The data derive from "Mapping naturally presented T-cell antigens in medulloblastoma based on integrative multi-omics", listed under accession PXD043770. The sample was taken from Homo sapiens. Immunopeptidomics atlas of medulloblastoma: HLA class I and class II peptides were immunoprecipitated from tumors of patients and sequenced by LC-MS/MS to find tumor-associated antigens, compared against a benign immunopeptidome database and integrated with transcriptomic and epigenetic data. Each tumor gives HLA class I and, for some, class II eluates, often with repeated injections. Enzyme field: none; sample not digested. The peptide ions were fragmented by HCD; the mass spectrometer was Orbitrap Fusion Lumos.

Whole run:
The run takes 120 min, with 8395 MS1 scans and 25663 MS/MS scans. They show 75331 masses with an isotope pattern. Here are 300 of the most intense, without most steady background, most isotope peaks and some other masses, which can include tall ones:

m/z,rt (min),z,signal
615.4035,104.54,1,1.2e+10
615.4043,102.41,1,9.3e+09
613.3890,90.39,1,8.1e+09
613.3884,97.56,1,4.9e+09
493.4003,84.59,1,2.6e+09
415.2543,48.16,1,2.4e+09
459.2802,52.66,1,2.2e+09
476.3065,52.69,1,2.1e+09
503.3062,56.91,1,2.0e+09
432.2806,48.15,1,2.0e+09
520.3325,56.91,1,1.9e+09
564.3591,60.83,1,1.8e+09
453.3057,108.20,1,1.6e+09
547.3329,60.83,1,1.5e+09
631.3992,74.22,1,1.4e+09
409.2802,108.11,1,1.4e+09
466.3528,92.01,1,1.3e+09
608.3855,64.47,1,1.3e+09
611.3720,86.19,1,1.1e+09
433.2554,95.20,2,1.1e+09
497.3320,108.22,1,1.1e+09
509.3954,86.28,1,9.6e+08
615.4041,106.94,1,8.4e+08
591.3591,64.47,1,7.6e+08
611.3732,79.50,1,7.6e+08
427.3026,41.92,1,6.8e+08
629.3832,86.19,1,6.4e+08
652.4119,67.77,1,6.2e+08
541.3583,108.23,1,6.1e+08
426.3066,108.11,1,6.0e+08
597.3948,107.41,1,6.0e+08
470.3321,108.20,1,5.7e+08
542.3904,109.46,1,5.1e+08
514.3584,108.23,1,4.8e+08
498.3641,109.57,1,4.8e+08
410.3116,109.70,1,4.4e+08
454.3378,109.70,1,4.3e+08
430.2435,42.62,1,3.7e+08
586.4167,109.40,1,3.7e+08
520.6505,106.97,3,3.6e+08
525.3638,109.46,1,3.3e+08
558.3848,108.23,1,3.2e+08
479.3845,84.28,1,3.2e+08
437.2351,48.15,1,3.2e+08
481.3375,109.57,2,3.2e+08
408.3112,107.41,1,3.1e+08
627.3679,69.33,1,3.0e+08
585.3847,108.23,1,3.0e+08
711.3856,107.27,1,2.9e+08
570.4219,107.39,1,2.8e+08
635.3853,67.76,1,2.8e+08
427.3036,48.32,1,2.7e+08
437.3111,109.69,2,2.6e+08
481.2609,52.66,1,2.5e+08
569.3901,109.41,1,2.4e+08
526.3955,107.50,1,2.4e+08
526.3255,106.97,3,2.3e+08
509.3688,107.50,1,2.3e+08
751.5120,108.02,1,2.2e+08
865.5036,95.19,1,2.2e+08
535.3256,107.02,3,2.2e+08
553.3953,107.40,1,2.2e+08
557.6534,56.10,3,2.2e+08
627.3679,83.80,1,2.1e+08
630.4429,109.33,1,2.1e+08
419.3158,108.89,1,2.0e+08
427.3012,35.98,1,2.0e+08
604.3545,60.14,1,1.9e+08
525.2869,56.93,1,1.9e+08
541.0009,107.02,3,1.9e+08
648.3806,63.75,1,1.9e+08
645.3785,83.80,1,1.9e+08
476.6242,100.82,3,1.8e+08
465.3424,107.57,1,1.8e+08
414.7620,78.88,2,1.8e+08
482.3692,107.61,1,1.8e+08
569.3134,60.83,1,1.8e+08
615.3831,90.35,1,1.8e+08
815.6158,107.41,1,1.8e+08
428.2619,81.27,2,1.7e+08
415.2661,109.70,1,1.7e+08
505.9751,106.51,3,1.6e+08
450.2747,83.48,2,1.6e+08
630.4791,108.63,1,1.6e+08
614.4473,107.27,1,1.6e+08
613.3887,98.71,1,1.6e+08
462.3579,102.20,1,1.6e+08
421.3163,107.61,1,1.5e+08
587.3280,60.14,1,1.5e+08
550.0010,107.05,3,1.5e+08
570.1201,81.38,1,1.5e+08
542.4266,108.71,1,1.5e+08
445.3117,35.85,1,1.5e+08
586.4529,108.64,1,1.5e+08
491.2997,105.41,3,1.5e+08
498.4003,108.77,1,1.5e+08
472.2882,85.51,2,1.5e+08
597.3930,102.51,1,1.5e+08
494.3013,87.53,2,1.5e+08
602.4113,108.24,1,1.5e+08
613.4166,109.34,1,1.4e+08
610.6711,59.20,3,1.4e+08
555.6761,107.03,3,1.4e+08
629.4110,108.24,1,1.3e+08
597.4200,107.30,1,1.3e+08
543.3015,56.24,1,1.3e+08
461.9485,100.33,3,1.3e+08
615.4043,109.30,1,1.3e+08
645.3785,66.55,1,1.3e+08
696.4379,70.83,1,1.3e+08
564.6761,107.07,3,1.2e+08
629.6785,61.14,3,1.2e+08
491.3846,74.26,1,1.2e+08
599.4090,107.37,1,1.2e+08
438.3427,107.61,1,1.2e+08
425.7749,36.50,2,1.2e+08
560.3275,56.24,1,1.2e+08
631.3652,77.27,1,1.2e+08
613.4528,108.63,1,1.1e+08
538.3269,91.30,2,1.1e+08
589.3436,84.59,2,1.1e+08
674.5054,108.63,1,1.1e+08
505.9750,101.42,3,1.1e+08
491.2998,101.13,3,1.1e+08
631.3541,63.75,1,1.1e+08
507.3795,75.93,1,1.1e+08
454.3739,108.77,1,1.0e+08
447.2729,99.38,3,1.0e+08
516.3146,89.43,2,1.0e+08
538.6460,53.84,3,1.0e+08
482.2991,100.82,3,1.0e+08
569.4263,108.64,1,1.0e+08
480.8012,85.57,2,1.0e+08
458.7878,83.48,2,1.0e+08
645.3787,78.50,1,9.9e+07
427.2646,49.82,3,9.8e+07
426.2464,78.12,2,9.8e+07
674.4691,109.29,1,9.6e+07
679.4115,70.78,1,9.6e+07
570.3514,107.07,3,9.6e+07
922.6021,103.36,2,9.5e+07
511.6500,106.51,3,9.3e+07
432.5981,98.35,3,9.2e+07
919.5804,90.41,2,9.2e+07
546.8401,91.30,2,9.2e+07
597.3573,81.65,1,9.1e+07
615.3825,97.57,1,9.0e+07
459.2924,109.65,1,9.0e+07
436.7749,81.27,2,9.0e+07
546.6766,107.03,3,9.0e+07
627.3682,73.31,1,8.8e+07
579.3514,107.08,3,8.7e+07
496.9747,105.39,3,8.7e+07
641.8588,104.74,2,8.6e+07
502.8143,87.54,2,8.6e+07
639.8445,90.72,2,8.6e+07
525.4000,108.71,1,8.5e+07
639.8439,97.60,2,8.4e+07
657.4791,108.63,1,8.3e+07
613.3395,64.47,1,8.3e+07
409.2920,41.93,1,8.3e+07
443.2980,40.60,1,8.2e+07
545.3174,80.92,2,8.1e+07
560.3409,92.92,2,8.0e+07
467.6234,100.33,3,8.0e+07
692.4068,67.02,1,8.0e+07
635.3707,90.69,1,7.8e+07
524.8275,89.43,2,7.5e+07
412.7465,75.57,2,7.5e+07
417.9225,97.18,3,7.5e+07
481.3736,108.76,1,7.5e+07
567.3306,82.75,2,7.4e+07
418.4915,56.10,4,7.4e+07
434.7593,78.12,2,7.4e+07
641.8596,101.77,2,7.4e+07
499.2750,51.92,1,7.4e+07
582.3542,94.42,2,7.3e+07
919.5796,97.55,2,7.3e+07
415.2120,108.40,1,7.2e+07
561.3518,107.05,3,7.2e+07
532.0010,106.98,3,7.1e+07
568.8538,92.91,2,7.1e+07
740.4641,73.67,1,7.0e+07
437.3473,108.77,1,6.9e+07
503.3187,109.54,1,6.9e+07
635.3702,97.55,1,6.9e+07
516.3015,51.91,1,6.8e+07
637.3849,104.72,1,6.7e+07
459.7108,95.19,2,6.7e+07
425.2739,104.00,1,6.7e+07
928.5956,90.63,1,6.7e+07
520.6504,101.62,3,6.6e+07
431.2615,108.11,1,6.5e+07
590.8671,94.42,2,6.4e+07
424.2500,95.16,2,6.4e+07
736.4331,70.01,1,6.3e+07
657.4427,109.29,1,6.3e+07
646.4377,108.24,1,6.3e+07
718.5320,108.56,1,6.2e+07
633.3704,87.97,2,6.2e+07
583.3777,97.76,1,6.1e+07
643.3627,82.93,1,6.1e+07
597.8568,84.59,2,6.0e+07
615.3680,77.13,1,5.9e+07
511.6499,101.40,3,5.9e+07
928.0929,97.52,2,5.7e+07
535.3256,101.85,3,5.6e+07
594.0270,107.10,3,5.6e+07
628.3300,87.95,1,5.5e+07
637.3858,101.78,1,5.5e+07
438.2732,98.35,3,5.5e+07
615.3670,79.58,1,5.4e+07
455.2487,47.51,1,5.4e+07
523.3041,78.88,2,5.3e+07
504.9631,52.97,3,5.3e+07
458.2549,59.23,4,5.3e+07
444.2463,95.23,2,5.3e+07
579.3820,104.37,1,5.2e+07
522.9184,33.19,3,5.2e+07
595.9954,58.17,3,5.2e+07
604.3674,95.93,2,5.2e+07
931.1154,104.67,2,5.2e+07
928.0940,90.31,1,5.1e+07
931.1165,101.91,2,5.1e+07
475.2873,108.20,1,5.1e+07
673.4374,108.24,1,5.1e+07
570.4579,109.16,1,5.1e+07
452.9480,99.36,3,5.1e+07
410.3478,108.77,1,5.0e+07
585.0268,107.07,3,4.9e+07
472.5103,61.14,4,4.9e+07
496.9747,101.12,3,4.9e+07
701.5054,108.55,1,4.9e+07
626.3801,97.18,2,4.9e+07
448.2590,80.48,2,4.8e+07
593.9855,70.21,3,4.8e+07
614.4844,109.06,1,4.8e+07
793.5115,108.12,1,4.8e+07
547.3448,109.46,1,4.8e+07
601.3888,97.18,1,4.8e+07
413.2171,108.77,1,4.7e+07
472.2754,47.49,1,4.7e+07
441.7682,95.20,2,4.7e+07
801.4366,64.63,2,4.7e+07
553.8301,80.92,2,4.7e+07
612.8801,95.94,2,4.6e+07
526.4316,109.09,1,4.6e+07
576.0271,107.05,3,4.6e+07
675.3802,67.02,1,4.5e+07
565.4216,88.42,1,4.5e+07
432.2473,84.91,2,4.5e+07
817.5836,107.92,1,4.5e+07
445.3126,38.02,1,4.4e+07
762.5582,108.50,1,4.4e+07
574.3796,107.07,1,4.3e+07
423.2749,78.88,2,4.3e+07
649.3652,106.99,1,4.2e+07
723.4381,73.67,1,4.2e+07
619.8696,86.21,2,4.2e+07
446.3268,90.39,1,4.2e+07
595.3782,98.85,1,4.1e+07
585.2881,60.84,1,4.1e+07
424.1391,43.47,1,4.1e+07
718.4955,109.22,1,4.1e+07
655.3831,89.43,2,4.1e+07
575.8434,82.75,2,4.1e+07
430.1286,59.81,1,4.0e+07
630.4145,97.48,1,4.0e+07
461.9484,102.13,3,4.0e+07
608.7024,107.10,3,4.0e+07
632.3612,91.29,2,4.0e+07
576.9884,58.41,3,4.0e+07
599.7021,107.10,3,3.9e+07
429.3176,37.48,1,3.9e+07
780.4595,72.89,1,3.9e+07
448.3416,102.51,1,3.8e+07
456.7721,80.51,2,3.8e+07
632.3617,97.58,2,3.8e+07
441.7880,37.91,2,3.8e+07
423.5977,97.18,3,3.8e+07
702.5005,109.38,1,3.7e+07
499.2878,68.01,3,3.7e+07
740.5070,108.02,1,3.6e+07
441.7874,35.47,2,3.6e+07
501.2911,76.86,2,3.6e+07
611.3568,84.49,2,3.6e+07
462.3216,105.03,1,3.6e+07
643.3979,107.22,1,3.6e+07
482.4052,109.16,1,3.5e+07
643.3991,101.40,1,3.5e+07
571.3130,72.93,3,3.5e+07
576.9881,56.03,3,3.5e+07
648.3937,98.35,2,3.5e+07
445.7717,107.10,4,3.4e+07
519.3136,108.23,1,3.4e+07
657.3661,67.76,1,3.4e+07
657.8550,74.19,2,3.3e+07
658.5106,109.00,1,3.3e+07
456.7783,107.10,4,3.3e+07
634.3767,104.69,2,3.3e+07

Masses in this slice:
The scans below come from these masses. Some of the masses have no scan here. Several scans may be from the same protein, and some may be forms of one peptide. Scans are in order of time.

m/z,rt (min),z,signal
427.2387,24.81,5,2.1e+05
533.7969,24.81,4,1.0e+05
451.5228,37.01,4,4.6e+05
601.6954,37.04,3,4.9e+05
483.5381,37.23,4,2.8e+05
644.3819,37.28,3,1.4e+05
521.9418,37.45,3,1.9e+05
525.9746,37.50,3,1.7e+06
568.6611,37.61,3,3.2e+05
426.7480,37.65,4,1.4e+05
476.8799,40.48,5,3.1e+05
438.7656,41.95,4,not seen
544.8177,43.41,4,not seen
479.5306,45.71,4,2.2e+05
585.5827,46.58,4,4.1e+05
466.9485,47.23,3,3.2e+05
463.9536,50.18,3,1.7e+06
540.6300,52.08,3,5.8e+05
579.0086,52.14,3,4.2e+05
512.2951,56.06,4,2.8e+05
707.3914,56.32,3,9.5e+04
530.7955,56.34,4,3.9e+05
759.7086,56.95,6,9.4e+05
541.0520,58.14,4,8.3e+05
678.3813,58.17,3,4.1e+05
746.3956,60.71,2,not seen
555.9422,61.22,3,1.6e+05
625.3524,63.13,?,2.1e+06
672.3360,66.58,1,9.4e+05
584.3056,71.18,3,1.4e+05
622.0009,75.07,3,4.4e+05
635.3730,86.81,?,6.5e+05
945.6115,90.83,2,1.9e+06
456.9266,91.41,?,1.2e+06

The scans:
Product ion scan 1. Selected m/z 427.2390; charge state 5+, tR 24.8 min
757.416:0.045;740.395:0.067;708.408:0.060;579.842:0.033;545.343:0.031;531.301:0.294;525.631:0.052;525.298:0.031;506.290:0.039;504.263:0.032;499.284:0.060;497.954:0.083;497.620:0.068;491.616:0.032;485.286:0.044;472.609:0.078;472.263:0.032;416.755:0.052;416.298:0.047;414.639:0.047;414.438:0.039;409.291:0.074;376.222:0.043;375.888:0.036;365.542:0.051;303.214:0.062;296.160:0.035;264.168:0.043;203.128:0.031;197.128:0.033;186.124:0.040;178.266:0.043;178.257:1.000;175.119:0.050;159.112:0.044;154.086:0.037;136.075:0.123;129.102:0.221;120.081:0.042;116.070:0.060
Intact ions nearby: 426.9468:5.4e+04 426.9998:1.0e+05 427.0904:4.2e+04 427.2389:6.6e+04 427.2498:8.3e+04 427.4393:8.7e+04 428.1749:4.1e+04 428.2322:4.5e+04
Assignment: IRKEAYVHKSVM(+15.99)EELKR (90%)
From: Protein mago nashi homolog 2 (MAGOHB, Q96A72) (or a close relative)
Identified fragments: 136.075 -> imm(Y), 303.214 -> y(2)+, 499.284 -> b(8)++, 175.119 -> y(1)+, 416.298 -> y(3)+, 414.639 -> precursor-CH4SO^5 isotope, 757.416 -> y(6)-CH4SO+, 376.222 -> b(9)+++ isotope, 264.168 -> b(4)++, 414.438 -> precursor-CH4SO^5, 375.888 -> b(9)+++, 504.263 -> y(8)++, 472.263 -> y(8)-CH4SO++, 545.343 -> y(4)+

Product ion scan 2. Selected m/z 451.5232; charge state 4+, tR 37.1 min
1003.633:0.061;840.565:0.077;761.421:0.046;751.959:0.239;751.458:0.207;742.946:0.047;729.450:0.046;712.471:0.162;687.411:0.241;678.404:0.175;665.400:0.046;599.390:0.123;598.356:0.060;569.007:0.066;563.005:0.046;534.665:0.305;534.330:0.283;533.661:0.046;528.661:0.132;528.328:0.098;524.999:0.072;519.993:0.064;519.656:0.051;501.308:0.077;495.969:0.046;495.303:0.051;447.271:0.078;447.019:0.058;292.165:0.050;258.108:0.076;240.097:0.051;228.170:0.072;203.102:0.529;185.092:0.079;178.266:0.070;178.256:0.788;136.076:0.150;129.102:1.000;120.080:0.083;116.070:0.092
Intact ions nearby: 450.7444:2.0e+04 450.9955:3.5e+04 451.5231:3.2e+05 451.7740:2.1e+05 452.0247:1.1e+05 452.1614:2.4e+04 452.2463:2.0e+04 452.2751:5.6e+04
Assignment: VKEQIYKLAKKGLTPS (90%)
From: Small ribosomal subunit protein uS15 (RPS13, P62277)
Identified fragments: 203.102 -> y(2)+, 534.665 -> b(14)+++ isotope, 534.330 -> b(14)+++, 136.076 -> imm(Y), 185.092 -> y(2)-H2O+, 447.271 -> precursor-NH3++++, 228.170 -> b(2)+, 598.356 -> b(5)+, 447.019 -> precursor-H2O++++, 761.421 -> b(6)+

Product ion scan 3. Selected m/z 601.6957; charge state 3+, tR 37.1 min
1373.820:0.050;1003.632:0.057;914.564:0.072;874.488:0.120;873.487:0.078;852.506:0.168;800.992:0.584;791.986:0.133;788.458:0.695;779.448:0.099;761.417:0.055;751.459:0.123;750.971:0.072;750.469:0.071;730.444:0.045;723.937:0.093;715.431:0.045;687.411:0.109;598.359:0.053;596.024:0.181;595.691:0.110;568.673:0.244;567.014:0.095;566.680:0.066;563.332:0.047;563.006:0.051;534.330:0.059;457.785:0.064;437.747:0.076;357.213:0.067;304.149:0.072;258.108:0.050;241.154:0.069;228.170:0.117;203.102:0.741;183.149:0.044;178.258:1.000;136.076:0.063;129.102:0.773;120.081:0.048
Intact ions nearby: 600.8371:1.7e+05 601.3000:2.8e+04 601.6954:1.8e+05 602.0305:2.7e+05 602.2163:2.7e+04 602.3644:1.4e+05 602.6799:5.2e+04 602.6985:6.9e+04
The same neutral mass as scan 2, in a different charge state and at about the same time. Shared peaks include scan 2's b(2)+, b(5)+, b(6)+ and y(2)+.
Assignment: VKEQIYKLAKKGLTPS (99%)
From: Small ribosomal subunit protein uS15 (RPS13, P62277)
Identified fragments: 203.102 -> y(2)+, 788.458 -> y(14)++, 800.992 -> b(14)++, 568.673 -> y(15)+++, 596.024 -> precursor-NH3+++, 852.506 -> y(15)++, 791.986 -> b(14)-H2O++, 228.170 -> b(2)+, 595.691 -> precursor-H2O+++, 779.448 -> y(14)-H2O++, 723.937 -> y(13)++, 914.564 -> y(9)+, 750.971 -> b(13)++ isotope, 304.149 -> y(3)+, 750.469 -> b(13)++, 357.213 -> b(3)+, 457.785 -> y(9)++, 136.076 -> imm(Y), 761.417 -> b(6)+, 598.359 -> b(5)+, 258.108 -> internal EQ, 730.444 -> y(7)+

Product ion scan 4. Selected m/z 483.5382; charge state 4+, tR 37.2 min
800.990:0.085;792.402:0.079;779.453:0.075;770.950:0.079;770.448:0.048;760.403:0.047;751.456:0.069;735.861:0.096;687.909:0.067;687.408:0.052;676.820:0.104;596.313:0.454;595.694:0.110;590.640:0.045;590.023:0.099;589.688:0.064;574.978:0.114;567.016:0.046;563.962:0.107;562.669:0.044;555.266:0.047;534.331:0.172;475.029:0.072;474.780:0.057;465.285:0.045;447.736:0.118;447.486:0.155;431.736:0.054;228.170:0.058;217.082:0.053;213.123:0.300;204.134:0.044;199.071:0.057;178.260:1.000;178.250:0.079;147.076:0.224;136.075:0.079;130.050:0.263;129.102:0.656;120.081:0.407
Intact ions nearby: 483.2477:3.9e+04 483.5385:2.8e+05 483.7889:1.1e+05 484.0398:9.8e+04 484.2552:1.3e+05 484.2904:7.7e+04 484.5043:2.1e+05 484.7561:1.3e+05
Assignment: VKEQIYKLAKKGLTPSQ (60%); alternatively anything else (40%)
From: Small ribosomal subunit protein uS15 (RPS13, P62277), if the peptide is right
Identified fragments: 130.050 -> y(1)-NH3+, 147.076 -> y(1)+, 534.331 -> b(14)+++, 595.694 -> b(16)+++, 800.990 -> b(14)++, 136.075 -> imm(Y), 779.453 -> y(14)-NH3++, 228.170 -> b(2)+, 217.082 -> y(2)-NH3+

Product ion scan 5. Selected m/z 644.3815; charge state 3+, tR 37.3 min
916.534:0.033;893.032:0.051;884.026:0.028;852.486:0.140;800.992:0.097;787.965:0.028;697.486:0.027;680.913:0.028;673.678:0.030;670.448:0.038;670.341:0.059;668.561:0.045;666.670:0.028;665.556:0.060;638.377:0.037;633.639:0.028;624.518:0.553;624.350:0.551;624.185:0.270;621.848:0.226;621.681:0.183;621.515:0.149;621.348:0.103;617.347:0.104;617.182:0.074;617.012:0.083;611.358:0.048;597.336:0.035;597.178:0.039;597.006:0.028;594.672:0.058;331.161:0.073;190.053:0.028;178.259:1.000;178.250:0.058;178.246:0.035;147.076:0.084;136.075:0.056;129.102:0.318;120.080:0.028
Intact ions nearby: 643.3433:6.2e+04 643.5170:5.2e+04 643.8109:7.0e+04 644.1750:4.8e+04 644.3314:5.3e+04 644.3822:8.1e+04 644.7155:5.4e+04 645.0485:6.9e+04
Compared with scan 3, the neutral mass is about 128.06 Da heavier. Recurring here: that scan's b(14)++. Moved by the same mass, divided by the ion's charge: scan 3's y(2)+ to 331.161 (y(3)+ here), y(13)++ to 787.965 (y(14)++ here), y(14)++ to 852.486 (y(15)++ here), y(15)++ to 916.534 (y(16)++ here), y(15)+++ to 611.358 (y(16)+++ here).
Assignment: VKEQIYKLAKKGLTPSQ (90%)
From: Small ribosomal subunit protein uS15 (RPS13, P62277)
Identified fragments: 852.486 -> y(15)++, 800.992 -> b(14)++, 147.076 -> y(1)+, 331.161 -> y(3)+, 136.075 -> imm(Y), 893.032 -> b(16)++, 611.358 -> y(16)+++, 638.377 -> precursor-H2O+++, 916.534 -> y(16)++, 787.965 -> y(14)++, 884.026 -> b(16)-H2O++

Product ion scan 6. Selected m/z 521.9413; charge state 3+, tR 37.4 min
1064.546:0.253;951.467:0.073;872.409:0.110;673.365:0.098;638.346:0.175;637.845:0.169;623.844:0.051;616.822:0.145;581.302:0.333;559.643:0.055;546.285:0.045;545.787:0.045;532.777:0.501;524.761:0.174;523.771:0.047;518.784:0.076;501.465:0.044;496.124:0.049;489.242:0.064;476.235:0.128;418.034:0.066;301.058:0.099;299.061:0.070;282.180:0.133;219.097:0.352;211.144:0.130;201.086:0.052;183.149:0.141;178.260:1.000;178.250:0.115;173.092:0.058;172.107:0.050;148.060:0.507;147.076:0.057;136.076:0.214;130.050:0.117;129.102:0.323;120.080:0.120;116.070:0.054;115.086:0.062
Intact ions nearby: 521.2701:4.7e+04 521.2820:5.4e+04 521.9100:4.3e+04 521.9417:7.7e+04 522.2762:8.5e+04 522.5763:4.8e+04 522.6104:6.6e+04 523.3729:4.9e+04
Assignment: AQHKDQTAALPLAAE (90%)
From: Microtubule-associated protein 2 (MAP2, P11137)
Identified fragments: 148.060 -> y(1)+, 532.777 -> b(10)++, 219.097 -> y(2)+, 581.302 -> b(11)++, 1064.546 -> b(10)+, 638.346 -> b(12)++ isotope, 637.845 -> b(12)++, 183.149 -> internal LP-CO, 282.180 -> internal ALP, 211.144 -> internal LP, 476.235 -> b(9)++, 130.050 -> y(1)-H2O+, 673.365 -> b(13)++, 951.467 -> b(9)+, 173.092 -> internal TA, 201.086 -> y(2)-H2O+, 172.107 -> a(2)+, 523.771 -> b(10)-H2O++

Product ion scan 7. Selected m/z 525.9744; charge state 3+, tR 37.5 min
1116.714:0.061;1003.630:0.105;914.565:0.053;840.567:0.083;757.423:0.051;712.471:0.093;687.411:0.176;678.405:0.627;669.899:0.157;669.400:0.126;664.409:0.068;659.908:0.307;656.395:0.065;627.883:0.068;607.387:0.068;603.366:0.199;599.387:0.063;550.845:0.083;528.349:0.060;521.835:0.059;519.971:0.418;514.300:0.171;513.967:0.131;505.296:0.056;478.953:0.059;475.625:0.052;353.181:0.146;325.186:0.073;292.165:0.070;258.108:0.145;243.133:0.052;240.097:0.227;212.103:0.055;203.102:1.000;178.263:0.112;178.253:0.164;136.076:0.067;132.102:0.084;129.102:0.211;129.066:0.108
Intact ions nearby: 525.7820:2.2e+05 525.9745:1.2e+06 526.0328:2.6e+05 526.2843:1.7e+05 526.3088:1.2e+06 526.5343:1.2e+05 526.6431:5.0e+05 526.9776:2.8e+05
Relative to scan 3, this peptide measures about 227.16 Da lighter. Recurring here: that scan's y(2)+ and y(9)+. Moved by the same mass, divided by the ion's charge: that scan's b(14)++ to 687.411 (b(12)++ here).
Assignment: EQIYKLAKKGLTPS (90%)
From: Small ribosomal subunit protein uS15 (RPS13, P62277)
Identified fragments: 203.102 -> y(2)+, 678.405 -> b(12)-H2O++, 519.971 -> precursor-H2O+++, 659.908 -> y(12)++, 240.097 -> b(2)-H2O+, 603.366 -> y(11)++, 687.411 -> b(12)++, 353.181 -> b(3)-H2O+, 258.108 -> b(2)+, 292.165 -> internal YK, 627.883 -> b(11)-H2O++, 136.076 -> imm(Y), 521.835 -> y(10)++, 914.565 -> y(9)+, 757.423 -> b(6)-H2O+

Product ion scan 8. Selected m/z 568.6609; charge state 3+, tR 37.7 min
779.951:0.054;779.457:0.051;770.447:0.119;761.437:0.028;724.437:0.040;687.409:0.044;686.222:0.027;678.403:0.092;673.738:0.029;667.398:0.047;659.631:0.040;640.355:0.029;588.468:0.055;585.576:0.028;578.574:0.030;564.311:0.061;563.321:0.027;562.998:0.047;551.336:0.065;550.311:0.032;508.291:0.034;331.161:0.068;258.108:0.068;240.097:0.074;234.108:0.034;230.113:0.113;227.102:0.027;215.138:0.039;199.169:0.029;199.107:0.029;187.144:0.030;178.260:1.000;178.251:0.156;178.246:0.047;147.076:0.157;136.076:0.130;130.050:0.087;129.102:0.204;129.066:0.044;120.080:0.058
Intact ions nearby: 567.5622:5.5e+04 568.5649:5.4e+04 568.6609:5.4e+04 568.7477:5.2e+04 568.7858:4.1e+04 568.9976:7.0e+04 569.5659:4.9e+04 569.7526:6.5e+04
Compared with scan 7, this peptide measures about 128.06 Da heavier. Recurring here: scan 7's b(2)+ and b(12)++. Moved by the same mass, divided by the ion's charge: scan 7's y(2)+ to 331.161 (y(3)+ here), y(11)++ to 667.398 (y(12)++ here).
Assignment: EQIYKLAKKGLTPSQ (90%)
From: Small ribosomal subunit protein uS15 (RPS13, P62277)
Identified fragments: 147.076 -> y(1)+, 136.076 -> imm(Y), 770.447 -> b(14)-H2O++, 230.113 -> a(2)+, 678.403 -> b(12)-H2O++, 130.050 -> y(1)-NH3+, 240.097 -> b(2)-H2O+, 258.108 -> b(2)+, 331.161 -> y(3)+, 779.457 -> b(14)++, 667.398 -> y(12)++, 687.409 -> b(12)++, 129.066 -> y(1)-H2O+, 234.108 -> y(2)+

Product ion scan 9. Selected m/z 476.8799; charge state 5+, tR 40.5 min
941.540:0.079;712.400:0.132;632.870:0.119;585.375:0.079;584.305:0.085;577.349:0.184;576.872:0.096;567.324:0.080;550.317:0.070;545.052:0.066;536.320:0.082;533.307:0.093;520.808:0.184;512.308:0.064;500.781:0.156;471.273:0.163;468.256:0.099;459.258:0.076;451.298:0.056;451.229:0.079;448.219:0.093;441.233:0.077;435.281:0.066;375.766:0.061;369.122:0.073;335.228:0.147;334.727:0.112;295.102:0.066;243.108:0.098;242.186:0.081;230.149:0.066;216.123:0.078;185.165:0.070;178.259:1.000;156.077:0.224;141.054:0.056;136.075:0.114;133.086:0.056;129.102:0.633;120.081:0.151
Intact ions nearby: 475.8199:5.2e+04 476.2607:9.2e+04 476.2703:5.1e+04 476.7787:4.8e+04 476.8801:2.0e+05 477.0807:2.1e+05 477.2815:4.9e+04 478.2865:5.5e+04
Assignment: IKYQPKGGQVQIVTKKIDLSH (99%)
From: Microtubule-associated protein 2 (MAP2, P11137)
Identified fragments: 156.077 -> y(1)+, 577.349 -> y(10)++, 520.808 -> y(9)++, 471.273 -> y(8)++, 500.781 -> b(9)++, 712.400 -> y(6)+, 632.870 -> y(11)-NH3++, 136.075 -> imm(Y), 468.256 -> internal PKGGQ, 243.108 -> y(2)+, 533.307 -> b(4)+, 584.305 -> y(5)+, 242.186 -> b(2)+, 567.324 -> internal PKGGQV, 941.540 -> y(8)+, 550.317 -> b(10)++

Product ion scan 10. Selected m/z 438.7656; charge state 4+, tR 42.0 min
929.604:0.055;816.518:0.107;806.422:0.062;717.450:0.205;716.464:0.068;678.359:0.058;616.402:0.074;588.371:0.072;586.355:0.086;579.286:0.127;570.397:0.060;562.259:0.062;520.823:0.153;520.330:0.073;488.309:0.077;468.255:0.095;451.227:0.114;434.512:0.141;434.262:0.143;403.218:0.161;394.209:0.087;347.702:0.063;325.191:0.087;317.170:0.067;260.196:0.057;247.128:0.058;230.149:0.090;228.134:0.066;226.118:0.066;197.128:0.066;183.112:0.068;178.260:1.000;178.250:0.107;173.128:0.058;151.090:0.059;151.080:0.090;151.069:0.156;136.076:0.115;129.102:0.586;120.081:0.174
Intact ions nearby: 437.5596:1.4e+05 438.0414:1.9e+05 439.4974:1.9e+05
Assignment: QPKGGQVQIVTKKIDL (99%)
From: Microtubule-associated protein 2 (MAP2, P11137)
Identified fragments: 717.450 -> y(6)+, 403.218 -> b(8)-H2O++, 520.823 -> y(9)-NH3++, 434.262 -> precursor-H2O++++, 434.512 -> precursor-NH3++++, 579.286 -> b(6)-NH3+, 451.227 -> b(5)-NH3+, 816.518 -> y(7)+, 468.255 -> b(5)+, 394.209 -> b(4)-NH3+, 488.309 -> y(4)+, 616.402 -> y(5)+, 520.330 -> y(9)-H2O++, 226.118 -> b(2)+, 806.422 -> b(8)-NH3+, 678.359 -> b(7)-NH3+, 247.128 -> y(2)+, 929.604 -> y(8)+

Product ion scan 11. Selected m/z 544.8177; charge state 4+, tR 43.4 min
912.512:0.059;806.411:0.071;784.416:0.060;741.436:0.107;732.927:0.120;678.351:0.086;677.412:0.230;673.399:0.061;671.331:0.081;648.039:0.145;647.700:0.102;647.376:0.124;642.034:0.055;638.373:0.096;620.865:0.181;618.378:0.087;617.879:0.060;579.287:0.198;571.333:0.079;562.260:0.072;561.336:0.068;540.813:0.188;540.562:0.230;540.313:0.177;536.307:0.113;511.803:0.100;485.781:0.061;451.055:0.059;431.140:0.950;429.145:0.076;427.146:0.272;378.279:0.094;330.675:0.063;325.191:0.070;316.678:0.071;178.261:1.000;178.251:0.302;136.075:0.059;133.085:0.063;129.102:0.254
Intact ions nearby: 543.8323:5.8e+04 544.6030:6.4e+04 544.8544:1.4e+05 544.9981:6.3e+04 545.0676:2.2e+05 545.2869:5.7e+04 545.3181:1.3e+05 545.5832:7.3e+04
Assignment: QPKGGQVQIVTKKIDLSHVT (90%)
From: Microtubule-associated protein 2 (MAP2, P11137)
Identified fragments: 677.412 -> y(12)++, 540.562 -> precursor-NH3++++, 579.287 -> b(6)-NH3+, 540.813 -> precursor-NH3++++ isotope, 620.865 -> y(11)++, 540.313 -> precursor-H2O++++, 732.927 -> y(13)-NH3++, 741.436 -> y(13)++, 511.803 -> y(9)-H2O++, 678.351 -> b(7)-NH3+, 671.331 -> y(6)+, 571.333 -> y(10)++, 806.411 -> b(8)-NH3+, 784.416 -> y(7)+, 912.512 -> y(8)+

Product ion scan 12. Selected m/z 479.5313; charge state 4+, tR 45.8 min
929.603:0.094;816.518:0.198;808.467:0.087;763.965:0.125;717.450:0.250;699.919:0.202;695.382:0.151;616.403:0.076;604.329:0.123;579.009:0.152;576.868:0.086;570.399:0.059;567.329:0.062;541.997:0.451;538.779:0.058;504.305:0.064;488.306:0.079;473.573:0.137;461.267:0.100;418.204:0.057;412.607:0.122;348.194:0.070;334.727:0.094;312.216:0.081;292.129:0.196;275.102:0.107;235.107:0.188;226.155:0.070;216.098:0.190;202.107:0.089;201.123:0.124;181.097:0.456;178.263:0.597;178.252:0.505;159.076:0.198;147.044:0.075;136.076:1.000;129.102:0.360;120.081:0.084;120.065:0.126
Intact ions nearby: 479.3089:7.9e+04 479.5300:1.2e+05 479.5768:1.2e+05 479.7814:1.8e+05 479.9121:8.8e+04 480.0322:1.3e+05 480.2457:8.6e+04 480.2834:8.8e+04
Relative to scan 10, the neutral mass is about 163.06 Da heavier. The peaks in common include that scan's y(4)+, y(5)+, y(6)+, y(7)+ and y(8)+.
Assignment: YQPKGGQVQIVTKKIDL (99%)
From: Microtubule-associated protein 2 (MAP2, P11137)
Identified fragments: 136.076 -> imm(Y), 541.997 -> y(15)+++, 717.450 -> y(6)+, 699.919 -> y(13)++, 816.518 -> y(7)+, 292.129 -> b(2)+, 763.965 -> y(14)++, 275.102 -> b(2)-NH3+, 929.603 -> y(8)+, 488.306 -> y(4)+, 616.403 -> y(5)+

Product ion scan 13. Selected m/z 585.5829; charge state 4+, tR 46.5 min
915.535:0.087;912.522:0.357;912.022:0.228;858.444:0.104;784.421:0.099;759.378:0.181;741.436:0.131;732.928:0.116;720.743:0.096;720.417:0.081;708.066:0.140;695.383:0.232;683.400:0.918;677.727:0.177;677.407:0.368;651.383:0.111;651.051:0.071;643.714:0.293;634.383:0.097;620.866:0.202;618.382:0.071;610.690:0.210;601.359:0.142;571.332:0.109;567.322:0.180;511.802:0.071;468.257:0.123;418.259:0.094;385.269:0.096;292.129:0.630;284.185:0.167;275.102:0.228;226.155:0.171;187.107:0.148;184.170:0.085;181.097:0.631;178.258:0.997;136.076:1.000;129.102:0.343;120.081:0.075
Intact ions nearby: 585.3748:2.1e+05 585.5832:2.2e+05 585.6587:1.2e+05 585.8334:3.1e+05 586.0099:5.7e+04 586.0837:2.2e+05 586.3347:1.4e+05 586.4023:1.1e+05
Against scan 11, this peptide measures about 163.06 Da heavier. Shared peaks include scan 11's y(7)+, y(8)+, y(10)++, y(11)++, y(12)++ and y(13)++.
Assignment: YQPKGGQVQIVTKKIDLSHVT (99%)
From: Microtubule-associated protein 2 (MAP2, P11137)
Identified fragments: 136.076 -> imm(Y), 683.400 -> y(19)+++, 292.129 -> b(2)+, 677.407 -> y(12)++, 912.522 -> y(8)+, 275.102 -> b(2)-NH3+, 912.022 -> y(17)++, 620.866 -> y(11)++, 759.378 -> b(7)+, 567.322 -> internal PKGGQV, 226.155 -> internal PK, 741.436 -> y(13)++, 468.257 -> internal PKGGQ, 732.928 -> y(13)-NH3++, 651.383 -> y(18)+++ isotope, 571.332 -> y(10)++, 858.444 -> b(8)+, 784.421 -> y(7)+, 511.802 -> y(9)-H2O++, 651.051 -> y(18)+++

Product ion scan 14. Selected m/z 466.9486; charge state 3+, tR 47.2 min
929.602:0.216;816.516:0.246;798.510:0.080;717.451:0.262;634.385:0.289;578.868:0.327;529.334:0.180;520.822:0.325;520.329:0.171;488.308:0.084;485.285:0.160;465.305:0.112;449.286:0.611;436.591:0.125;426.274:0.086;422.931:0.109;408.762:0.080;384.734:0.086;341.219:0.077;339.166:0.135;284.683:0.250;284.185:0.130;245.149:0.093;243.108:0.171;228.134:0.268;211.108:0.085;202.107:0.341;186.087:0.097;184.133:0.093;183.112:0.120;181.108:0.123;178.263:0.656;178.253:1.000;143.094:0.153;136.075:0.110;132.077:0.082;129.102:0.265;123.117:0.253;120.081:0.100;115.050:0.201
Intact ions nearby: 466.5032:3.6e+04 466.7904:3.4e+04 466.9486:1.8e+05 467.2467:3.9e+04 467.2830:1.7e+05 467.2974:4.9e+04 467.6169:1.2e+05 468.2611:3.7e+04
Relative to scan 10, this peptide measures about 353.21 Da lighter. Recurring here: scan 10's y(4)+, y(6)+, y(7)+ and y(8)+. Moved by the same mass: that scan's b(5)+ to 115.050 (b(2)+ here).
Assignment: GGQVQIVTKKIDL (99%)
From: Microtubule-associated protein 2 (MAP2, P11137)
Identified fragments: 578.868 -> y(10)++, 520.822 -> y(9)-NH3++, 717.451 -> y(6)+, 816.516 -> y(7)+, 929.602 -> y(8)+, 115.050 -> b(2)+, 529.334 -> y(9)++, 520.329 -> y(9)-H2O++, 243.108 -> b(3)+, 465.305 -> y(8)++, 488.308 -> y(4)+, 408.762 -> y(7)++, 798.510 -> y(7)-H2O+, 341.219 -> internal VQI

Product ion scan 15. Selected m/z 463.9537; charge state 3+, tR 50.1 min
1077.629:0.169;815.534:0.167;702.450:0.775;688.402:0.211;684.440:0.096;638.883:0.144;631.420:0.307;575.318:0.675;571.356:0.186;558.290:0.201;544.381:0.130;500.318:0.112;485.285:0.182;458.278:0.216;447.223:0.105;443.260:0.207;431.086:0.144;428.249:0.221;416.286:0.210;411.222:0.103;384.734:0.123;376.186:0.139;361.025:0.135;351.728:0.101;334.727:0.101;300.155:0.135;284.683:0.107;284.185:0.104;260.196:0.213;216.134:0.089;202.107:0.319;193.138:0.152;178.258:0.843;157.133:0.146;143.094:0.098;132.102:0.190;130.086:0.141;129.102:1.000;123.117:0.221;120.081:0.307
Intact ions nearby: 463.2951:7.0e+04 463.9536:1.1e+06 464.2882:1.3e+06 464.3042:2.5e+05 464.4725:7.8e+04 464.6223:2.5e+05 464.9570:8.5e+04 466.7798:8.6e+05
Assignment: KALDFIASKGVKL (99%)
From: Alpha-actinin-4 (ACTN4, O43707) (or a close relative)
Identified fragments: 702.450 -> y(7)+, 575.318 -> b(5)+, 120.081 -> imm(F), 428.249 -> b(4)+, 458.278 -> precursor-NH3+++, 260.196 -> y(2)+, 688.402 -> b(6)+, 416.286 -> y(4)+, 558.290 -> b(5)-NH3+, 132.102 -> y(1)+, 1077.629 -> y(10)+, 815.534 -> y(8)+, 376.186 -> internal LDF, 300.155 -> internal ALD, 544.381 -> y(5)+, 447.223 -> internal ALDF, 411.222 -> b(4)-NH3+, 351.728 -> y(7)++, 684.440 -> y(7)-H2O+, 216.134 -> internal SK

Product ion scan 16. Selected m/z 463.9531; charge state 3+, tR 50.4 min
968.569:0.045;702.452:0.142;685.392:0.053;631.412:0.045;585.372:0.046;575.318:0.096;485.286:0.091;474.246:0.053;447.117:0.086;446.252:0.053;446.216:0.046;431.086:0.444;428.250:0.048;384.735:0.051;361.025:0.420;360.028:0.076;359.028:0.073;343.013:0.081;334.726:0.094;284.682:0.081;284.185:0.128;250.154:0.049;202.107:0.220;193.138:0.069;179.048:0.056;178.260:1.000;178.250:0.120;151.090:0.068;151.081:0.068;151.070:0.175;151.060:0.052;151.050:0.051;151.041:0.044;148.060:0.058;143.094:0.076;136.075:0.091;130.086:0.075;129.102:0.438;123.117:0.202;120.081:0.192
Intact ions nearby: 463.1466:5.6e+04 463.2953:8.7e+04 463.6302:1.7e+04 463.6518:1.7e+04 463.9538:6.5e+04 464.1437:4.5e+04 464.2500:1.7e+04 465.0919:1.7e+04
The same precursor as scan 15 and at about the same time. The peaks in common include that scan's b(4)+, b(5)+ and y(7)+.
Assignment: KALDFIASKGVKL (90%)
From: Alpha-actinin-4 (ACTN4, O43707) (or a close relative)
Identified fragments: 120.081 -> imm(F), 702.452 -> y(7)+, 575.318 -> b(5)+, 428.250 -> b(4)+, 631.412 -> y(6)+

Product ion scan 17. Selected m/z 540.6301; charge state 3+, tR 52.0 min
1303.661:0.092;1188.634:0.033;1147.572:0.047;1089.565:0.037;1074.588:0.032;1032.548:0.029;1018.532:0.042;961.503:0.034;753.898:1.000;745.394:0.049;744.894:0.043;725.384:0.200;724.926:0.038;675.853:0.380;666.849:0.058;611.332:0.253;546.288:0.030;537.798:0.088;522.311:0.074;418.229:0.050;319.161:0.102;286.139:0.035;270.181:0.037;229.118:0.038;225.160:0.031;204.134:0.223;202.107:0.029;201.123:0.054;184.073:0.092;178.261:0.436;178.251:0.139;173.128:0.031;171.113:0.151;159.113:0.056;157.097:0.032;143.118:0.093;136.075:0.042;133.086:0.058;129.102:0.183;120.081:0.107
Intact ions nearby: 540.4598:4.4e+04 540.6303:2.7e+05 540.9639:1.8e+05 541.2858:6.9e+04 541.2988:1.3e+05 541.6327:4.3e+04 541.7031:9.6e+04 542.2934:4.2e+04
Assignment: IGVEFATRSIQVDGK (99%)
From: Ras-related protein Rab-11B (RAB11B, Q15907) (or a close relative)
Identified fragments: 753.898 -> y(14)++, 675.853 -> y(12)++, 611.332 -> y(11)++, 204.134 -> y(2)+, 725.384 -> y(13)++, 129.102 -> y(1)-H2O+, 171.113 -> b(2)+, 120.081 -> imm(F), 319.161 -> y(3)+, 143.118 -> a(2)+, 537.798 -> b(10)++, 666.849 -> y(12)-H2O++, 201.123 -> internal SI, 418.229 -> y(4)+, 745.394 -> y(14)-H2O++ isotope, 744.894 -> y(14)-H2O++, 229.118 -> internal VE, 270.181 -> b(3)+, 286.139 -> internal GVE, 961.503 -> b(9)+, 1074.588 -> b(10)+, 157.097 -> internal GV, 173.128 -> internal SI-CO, 546.288 -> b(5)+

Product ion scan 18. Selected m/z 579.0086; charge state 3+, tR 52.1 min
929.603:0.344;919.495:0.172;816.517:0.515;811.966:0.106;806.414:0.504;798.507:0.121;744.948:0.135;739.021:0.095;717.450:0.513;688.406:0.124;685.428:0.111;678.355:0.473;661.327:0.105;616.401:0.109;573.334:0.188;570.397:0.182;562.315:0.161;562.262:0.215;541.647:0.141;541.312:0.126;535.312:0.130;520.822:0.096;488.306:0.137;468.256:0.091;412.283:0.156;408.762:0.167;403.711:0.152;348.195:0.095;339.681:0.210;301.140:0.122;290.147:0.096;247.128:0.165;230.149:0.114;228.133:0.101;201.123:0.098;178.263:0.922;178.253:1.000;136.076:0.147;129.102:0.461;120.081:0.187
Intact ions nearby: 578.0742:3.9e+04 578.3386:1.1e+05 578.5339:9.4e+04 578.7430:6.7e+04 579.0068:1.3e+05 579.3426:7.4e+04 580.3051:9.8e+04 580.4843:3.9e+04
Compared with scan 10, this peptide measures about 17.03 Da lighter. The peaks in common include scan 10's y(2)+, y(4)+, y(5)+, y(6)+, y(7)+ and y(8)+.
Assignment: (-17.03)-QPKGGQVQIVTKKIDL (99%)
From: Microtubule-associated protein 2 (MAP2, P11137)
Identified fragments: 816.517 -> y(7)+, 717.450 -> y(6)+, 806.414 -> b(8)+, 678.355 -> b(7)+, 929.603 -> y(8)+, 562.262 -> b(6)-NH3+, 339.681 -> b(7)++, 573.334 -> precursor-NH3+++, 919.495 -> b(9)+, 408.762 -> y(7)++, 247.128 -> y(2)+, 403.711 -> b(8)++, 488.306 -> y(4)+, 744.948 -> b(14)++, 688.406 -> b(13)++, 798.507 -> y(7)-H2O+, 230.149 -> internal TK, 616.401 -> y(5)+, 661.327 -> b(7)-NH3+, 228.133 -> internal QV, 201.123 -> internal VT, 520.822 -> y(9)-NH3++, 290.147 -> b(6)++, 468.256 -> internal PKGGQ

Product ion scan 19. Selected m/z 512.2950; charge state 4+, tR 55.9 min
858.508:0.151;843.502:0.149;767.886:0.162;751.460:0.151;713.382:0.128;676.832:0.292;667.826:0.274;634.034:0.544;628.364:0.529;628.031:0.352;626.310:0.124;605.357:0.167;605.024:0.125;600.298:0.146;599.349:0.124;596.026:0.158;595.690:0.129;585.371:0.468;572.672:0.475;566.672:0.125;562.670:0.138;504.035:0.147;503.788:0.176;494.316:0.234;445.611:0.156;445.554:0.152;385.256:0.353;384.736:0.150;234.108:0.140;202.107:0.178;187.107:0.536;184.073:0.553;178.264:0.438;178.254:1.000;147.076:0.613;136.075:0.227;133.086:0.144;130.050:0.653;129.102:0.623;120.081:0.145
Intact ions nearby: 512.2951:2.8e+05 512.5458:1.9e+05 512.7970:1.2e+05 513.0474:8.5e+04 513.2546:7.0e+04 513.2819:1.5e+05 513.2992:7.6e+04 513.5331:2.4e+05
Compared with scan 8, the neutral mass is about 342.19 Da heavier. The peaks in common include that scan's y(1)+ and y(2)+. Moved by the same mass: that scan's b(2)+ to 600.298 (b(5)+ here).
Assignment: DVKEQIYKLAKKGLTPSQ (90%)
From: Small ribosomal subunit protein uS15 (RPS13, P62277)
Identified fragments: 130.050 -> y(1)-NH3+, 147.076 -> y(1)+, 634.034 -> b(17)+++, 187.107 -> a(2)+, 572.672 -> b(15)+++, 385.256 -> internal AKKG, 136.075 -> imm(Y), 605.357 -> b(16)+++ isotope, 858.508 -> y(8)+, 600.298 -> b(5)+, 234.108 -> y(2)+, 713.382 -> b(6)+, 605.024 -> b(16)+++

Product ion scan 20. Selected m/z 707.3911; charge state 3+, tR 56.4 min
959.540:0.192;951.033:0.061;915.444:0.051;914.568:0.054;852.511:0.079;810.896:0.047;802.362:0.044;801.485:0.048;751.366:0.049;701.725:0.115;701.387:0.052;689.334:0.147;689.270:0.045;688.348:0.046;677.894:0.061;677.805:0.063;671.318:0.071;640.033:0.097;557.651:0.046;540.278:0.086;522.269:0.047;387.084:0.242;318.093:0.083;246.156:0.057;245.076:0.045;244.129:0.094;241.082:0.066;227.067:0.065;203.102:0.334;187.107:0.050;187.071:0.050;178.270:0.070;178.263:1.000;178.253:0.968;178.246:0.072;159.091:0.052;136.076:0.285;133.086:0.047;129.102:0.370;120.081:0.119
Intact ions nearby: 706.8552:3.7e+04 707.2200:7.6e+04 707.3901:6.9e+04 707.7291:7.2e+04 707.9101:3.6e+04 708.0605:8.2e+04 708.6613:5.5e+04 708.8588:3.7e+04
Relative to scan 3, the neutral mass is about 317.09 Da heavier. Recurring here: that scan's y(2)+, y(9)+ and y(15)++. Shifted by that mass, divided by the ion's charge: scan 3's b(5)+ to 915.444 (b(8)+ here), b(14)++ to 959.540 (b(17)++ here).
Assignment: SDDVKEQIYKLAKKGLTPS (90%)
From: Small ribosomal subunit protein uS15 (RPS13, P62277)
Identified fragments: 203.102 -> y(2)+, 136.076 -> imm(Y), 959.540 -> b(17)++, 701.725 -> precursor-NH3+++, 318.093 -> b(3)+, 852.511 -> y(15)++, 951.033 -> b(17)-NH3++, 914.568 -> y(9)+, 701.387 -> precursor-H2O+++, 915.444 -> b(8)+, 801.485 -> y(8)+, 802.362 -> b(7)+

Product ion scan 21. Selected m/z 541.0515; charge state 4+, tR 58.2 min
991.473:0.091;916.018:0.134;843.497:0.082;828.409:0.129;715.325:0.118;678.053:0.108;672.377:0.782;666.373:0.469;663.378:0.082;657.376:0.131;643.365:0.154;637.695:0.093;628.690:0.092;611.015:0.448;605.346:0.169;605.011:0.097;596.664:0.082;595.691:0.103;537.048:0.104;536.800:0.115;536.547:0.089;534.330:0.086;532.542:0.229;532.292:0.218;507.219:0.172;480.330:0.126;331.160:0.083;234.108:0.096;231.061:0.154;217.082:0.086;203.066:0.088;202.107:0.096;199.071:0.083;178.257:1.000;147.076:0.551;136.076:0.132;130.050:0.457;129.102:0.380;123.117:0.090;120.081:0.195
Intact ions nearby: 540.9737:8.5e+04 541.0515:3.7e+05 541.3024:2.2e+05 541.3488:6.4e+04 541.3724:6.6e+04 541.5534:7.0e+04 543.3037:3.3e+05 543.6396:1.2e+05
Relative to scan 19, this peptide measures about 115.03 Da heavier. The peaks in common include scan 19's y(1)+ and y(2)+. Shifted by that mass, divided by the ion's charge: scan 19's b(5)+ to 715.325 (b(6)+ here), b(6)+ to 828.409 (b(7)+ here), b(15)+++ to 611.015 (b(16)+++ here), b(16)+++ to 643.365 (b(17)+++ here), b(17)+++ to 672.377 (b(18)+++ here).
Assignment: DDVKEQIYKLAKKGLTPSQ (90%)
From: Small ribosomal subunit protein uS15 (RPS13, P62277)
Identified fragments: 672.377 -> b(18)+++, 147.076 -> y(1)+, 130.050 -> y(1)-NH3+, 611.015 -> b(16)+++, 643.365 -> b(17)+++, 231.061 -> b(2)+, 916.018 -> b(16)++, 136.076 -> imm(Y), 828.409 -> b(7)+, 715.325 -> b(6)+, 536.800 -> precursor-NH3++++, 537.048 -> precursor-NH3++++ isotope, 234.108 -> y(2)+, 991.473 -> b(8)+, 536.547 -> precursor-H2O++++, 203.066 -> a(2)+, 217.082 -> y(2)-NH3+, 331.160 -> y(3)+

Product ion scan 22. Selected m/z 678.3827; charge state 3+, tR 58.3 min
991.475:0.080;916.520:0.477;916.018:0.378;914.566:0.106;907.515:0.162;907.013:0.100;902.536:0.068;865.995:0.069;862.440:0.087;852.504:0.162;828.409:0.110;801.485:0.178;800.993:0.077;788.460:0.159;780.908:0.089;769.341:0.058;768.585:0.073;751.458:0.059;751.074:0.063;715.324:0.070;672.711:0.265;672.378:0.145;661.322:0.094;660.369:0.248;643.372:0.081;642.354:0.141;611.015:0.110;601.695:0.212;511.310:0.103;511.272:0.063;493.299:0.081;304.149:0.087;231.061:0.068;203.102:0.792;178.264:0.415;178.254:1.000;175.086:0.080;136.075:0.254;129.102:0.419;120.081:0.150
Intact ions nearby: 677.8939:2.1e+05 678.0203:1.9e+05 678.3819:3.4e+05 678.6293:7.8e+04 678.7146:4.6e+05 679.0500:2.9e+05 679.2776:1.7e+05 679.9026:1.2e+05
Relative to scan 20, this peptide measures about 87.03 Da lighter. Shared peaks include that scan's y(2)+, y(8)+, y(9)+ and y(15)++. Moved by the same mass, divided by the ion's charge: scan 20's b(3)+ to 231.061 (b(2)+ here), b(7)+ to 715.324 (b(6)+ here), b(8)+ to 828.409 (b(7)+ here), b(17)++ to 916.018 (b(16)++ here).
Assignment: DDVKEQIYKLAKKGLTPS (99%)
From: Small ribosomal subunit protein uS15 (RPS13, P62277)
Identified fragments: 203.102 -> y(2)+, 916.520 -> b(16)++ isotope, 916.018 -> b(16)++, 672.711 -> precursor-NH3+++, 136.075 -> imm(Y), 601.695 -> y(16)+++, 801.485 -> y(8)+, 907.515 -> b(16)-H2O++ isotope, 852.504 -> y(15)++, 788.460 -> y(14)++, 672.378 -> precursor-H2O+++, 828.409 -> b(7)+, 914.566 -> y(9)+, 907.013 -> b(16)-H2O++, 304.149 -> y(3)+, 991.475 -> b(8)+, 715.324 -> b(6)+, 231.061 -> b(2)+

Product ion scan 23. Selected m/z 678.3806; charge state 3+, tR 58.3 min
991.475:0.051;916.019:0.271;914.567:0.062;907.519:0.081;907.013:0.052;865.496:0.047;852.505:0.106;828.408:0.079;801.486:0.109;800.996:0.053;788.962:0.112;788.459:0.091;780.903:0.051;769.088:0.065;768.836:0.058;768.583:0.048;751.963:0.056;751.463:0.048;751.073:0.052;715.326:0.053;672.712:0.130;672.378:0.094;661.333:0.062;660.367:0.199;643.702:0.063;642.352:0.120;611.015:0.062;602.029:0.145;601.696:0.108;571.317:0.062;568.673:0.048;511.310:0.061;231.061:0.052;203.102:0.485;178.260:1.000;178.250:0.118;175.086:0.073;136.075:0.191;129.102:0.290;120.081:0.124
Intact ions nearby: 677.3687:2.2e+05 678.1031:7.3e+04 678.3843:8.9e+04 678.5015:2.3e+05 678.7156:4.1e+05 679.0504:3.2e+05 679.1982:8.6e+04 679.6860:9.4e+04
Same precursor as scan 22 and at about the same time. Recurring here: that scan's b(8)+, b(16)++, y(2)+, y(8)+, y(9)+, y(14)++, y(15)++ and y(16)+++.
Assignment: DDVKEQIYKLAKKGLTPS (99%)
From: Small ribosomal subunit protein uS15 (RPS13, P62277)
Identified fragments: 203.102 -> y(2)+, 916.019 -> b(16)++, 136.075 -> imm(Y), 602.029 -> y(16)+++ isotope, 672.712 -> precursor-NH3+++, 788.962 -> y(14)++ isotope, 801.486 -> y(8)+, 601.696 -> y(16)+++, 852.505 -> y(15)++, 672.378 -> precursor-H2O+++, 788.459 -> y(14)++, 907.519 -> b(16)-H2O++ isotope, 828.408 -> b(7)+, 914.567 -> y(9)+, 715.326 -> b(6)+, 231.061 -> b(2)+, 907.013 -> b(16)-H2O++, 991.475 -> b(8)+, 568.673 -> y(15)+++, 865.496 -> b(15)++

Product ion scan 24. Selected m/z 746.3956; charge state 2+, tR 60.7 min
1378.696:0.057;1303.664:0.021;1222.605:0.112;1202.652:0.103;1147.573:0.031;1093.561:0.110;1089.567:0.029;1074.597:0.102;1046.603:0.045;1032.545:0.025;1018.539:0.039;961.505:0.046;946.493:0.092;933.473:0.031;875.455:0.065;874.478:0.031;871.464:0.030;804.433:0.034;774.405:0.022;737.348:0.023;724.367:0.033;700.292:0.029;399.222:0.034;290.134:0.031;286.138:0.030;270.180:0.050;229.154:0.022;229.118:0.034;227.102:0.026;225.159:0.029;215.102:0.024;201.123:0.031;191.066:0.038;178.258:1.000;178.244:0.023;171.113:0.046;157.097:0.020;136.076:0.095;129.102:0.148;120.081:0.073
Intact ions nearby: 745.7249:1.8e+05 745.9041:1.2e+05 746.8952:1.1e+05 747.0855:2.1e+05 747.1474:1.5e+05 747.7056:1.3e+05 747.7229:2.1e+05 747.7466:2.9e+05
Compared with scan 17, this peptide measures about 128.09 Da lighter. The peaks in common include scan 17's b(2)+, b(3)+, b(9)+ and b(10)+. Shifted by that mass: that scan's y(3)+ to 191.066 (y(2)+ here), y(4)+ to 290.134 (y(3)+ here).
Assignment: IGVEFATRSIQVDG (99%)
From: Ras-related protein Rab-11B (RAB11B, Q15907) (or a close relative)
Identified fragments: 1222.605 -> y(11)+, 1093.561 -> y(10)+, 1202.652 -> b(11)+, 1074.597 -> b(10)+, 946.493 -> y(9)+, 120.081 -> imm(F), 875.455 -> y(8)+, 1378.696 -> y(13)+, 270.180 -> b(3)+, 171.113 -> b(2)+, 961.505 -> b(9)+, 1046.603 -> a(10)+, 191.066 -> y(2)+, 399.222 -> b(4)+, 290.134 -> y(3)+, 874.478 -> b(8)+, 286.138 -> internal GVE, 774.405 -> y(7)+, 1303.664 -> y(12)-H2O+

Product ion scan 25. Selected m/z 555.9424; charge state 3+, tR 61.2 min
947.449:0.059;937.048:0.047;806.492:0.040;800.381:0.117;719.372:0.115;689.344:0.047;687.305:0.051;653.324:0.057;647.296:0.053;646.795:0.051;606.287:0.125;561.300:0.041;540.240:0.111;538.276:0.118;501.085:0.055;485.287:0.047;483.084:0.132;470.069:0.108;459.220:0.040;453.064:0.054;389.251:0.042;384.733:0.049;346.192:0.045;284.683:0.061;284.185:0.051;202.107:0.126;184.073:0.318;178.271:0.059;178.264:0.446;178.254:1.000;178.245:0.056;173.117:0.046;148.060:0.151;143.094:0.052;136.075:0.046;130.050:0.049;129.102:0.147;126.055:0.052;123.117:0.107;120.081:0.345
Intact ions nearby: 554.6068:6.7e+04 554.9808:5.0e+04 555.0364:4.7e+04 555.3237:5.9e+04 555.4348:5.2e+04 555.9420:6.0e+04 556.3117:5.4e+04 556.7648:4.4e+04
Assignment: ASKGDFLFSSDHLIE (90%)
From: Unconventional myosin-Ib (MYO1B, O43795)
Identified fragments: 120.081 -> imm(F), 148.060 -> y(1)+, 606.287 -> b(6)+, 800.381 -> y(7)+, 719.372 -> b(7)+, 947.449 -> y(8)+, 647.296 -> b(12)++ isotope, 646.795 -> b(12)++, 130.050 -> y(1)-H2O+, 459.220 -> b(5)+

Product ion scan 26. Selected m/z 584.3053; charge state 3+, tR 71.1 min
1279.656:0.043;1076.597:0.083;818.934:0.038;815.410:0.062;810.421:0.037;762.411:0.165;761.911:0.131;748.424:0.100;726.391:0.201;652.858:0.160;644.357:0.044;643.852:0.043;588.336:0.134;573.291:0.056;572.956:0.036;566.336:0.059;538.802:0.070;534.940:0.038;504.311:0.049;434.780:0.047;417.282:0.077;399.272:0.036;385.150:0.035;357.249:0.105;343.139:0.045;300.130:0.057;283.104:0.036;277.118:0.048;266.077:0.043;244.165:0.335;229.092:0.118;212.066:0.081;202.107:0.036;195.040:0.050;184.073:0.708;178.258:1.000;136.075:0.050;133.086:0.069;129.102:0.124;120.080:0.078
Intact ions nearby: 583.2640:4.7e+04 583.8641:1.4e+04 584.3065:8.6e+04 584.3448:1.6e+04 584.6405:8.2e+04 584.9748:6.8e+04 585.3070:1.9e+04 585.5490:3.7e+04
Assignment: NNAFEVAEKYLDIPK (99%)
From: Alpha-actinin-4 (ACTN4, O43707)
Identified fragments: 244.165 -> y(2)+, 726.391 -> y(12)++, 762.411 -> y(13)++ isotope, 652.858 -> y(11)++, 588.336 -> y(10)++, 761.911 -> y(13)++, 129.102 -> y(1)-H2O+, 229.092 -> b(2)+, 357.249 -> y(3)+, 748.424 -> y(6)+, 1076.597 -> y(9)+, 212.066 -> b(2)-NH3+, 120.080 -> imm(F), 538.802 -> y(9)++, 300.130 -> b(3)+, 136.075 -> imm(Y), 277.118 -> internal FE, 644.357 -> y(11)-H2O++ isotope, 643.852 -> y(11)-H2O++, 818.934 -> y(14)++, 810.421 -> y(14)-NH3++, 283.104 -> b(3)-NH3+

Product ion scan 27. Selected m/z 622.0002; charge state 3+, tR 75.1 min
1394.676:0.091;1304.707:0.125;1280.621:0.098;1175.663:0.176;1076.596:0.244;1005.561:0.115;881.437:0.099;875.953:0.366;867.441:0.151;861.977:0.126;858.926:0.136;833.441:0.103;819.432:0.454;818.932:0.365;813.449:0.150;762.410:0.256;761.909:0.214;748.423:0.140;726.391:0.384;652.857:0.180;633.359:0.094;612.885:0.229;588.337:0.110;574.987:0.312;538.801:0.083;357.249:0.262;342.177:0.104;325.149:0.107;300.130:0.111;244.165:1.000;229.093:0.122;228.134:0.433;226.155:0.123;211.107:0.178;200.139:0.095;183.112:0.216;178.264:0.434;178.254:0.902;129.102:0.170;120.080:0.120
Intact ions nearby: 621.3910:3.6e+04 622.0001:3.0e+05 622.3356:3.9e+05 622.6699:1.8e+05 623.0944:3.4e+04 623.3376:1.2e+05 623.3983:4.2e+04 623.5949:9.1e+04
Relative to scan 26, the neutral mass is about 113.08 Da heavier. Shared peaks include scan 26's y(6)+, y(9)+, y(9)++, y(10)++, y(11)++, y(12)++, y(13)++ and y(14)++. Shifted by that mass: scan 26's b(2)+ to 342.177 (b(3)+ here).
Assignment: LNNAFEVAEKYLDIPK (99%)
From: Alpha-actinin-4 (ACTN4, O43707)
Identified fragments: 244.165 -> y(2)+, 819.432 -> y(14)++ isotope, 228.134 -> b(2)+, 726.391 -> y(12)++, 875.953 -> y(15)++, 818.932 -> y(14)++, 357.249 -> y(3)+, 762.410 -> y(13)++ isotope, 1076.596 -> y(9)+, 761.909 -> y(13)++, 652.857 -> y(11)++, 211.107 -> b(2)-NH3+, 1175.663 -> y(10)+, 129.102 -> y(1)-H2O+, 867.441 -> y(15)-NH3++, 748.423 -> y(6)+, 1304.707 -> y(11)+, 226.155 -> y(2)-H2O+, 229.093 -> internal NN, 120.080 -> imm(F), 1005.561 -> y(8)+, 300.130 -> internal NNA, 588.337 -> y(10)++, 325.149 -> b(3)-NH3+, 342.177 -> b(3)+, 200.139 -> a(2)+, 538.801 -> y(9)++

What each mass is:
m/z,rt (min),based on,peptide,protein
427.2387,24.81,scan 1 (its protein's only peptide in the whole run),IRKEAYVHKSVM(+15.99)EELKR,MAGOHB (or a close relative) (rests on one peptide)
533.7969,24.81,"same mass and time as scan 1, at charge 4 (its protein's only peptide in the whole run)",IRKEAYVHKSVM(+15.99)EELKR,MAGOHB (or a close relative) (rests on one peptide)
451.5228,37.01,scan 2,VKEQIYKLAKKGLTPS,RPS13
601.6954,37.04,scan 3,VKEQIYKLAKKGLTPS,RPS13
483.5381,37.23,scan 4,VKEQIYKLAKKGLTPSQ (uncertain),"RPS13, if the peptide is right"
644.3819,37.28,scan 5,VKEQIYKLAKKGLTPSQ,RPS13
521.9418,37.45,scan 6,AQHKDQTAALPLAAE,MAP2
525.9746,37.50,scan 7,EQIYKLAKKGLTPS,RPS13
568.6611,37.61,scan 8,EQIYKLAKKGLTPSQ,RPS13
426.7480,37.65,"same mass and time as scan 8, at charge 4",EQIYKLAKKGLTPSQ,RPS13
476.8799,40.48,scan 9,IKYQPKGGQVQIVTKKIDLSH,MAP2
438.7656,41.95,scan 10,QPKGGQVQIVTKKIDL,MAP2
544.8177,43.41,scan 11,QPKGGQVQIVTKKIDLSHVT,MAP2
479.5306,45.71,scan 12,YQPKGGQVQIVTKKIDL,MAP2
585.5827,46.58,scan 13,YQPKGGQVQIVTKKIDLSHVT,MAP2
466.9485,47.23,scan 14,GGQVQIVTKKIDL,MAP2
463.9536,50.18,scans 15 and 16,KALDFIASKGVKL,ACTN4 (or a close relative)
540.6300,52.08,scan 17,IGVEFATRSIQVDGK,RAB11B (or a close relative)
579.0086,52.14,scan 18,(-17.03)-QPKGGQVQIVTKKIDL,MAP2
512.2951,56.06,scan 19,DVKEQIYKLAKKGLTPSQ,RPS13
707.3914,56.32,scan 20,SDDVKEQIYKLAKKGLTPS,RPS13
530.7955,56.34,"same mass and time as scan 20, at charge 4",SDDVKEQIYKLAKKGLTPS,RPS13
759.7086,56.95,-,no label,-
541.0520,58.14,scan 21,DDVKEQIYKLAKKGLTPSQ,RPS13
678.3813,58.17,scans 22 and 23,DDVKEQIYKLAKKGLTPS,RPS13
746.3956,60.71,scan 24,IGVEFATRSIQVDG,RAB11B (or a close relative)
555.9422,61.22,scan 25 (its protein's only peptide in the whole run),ASKGDFLFSSDHLIE,MYO1B (rests on one peptide)
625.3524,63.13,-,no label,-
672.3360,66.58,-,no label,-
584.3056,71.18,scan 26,NNAFEVAEKYLDIPK,ACTN4
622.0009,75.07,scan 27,LNNAFEVAEKYLDIPK,ACTN4
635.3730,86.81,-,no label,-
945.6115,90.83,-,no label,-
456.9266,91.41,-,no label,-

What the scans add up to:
- Scans 2, 3, 5, 7, 8, 19, 20, 21, 22 and 23: 8 peptides of Small ribosomal subunit protein uS15 (RPS13, P62277). These scans cover residues 30-49 of its 151 residues. Scan 4 may belong here too.
- Scans 6, 9, 10, 11, 12, 13, 14 and 18: 7 peptides of Microtubule-associated protein 2 (MAP2, P11137). These scans cover residues 114-128 and 1683-1705 of its 1827 residues.
- Scans 15, 16, 26 and 27: 3 peptides of Alpha-actinin-4 (ACTN4, O43707). These scans cover residues 114-126 and 224-239 of its 911 residues. 1 of the peptides could also come from a close relative.
- Scans 17 and 24: 2 peptides of Ras-related protein Rab-11B (RAB11B, Q15907). These scans cover residues 44-58 of its 218 residues. Each could also come from a close relative.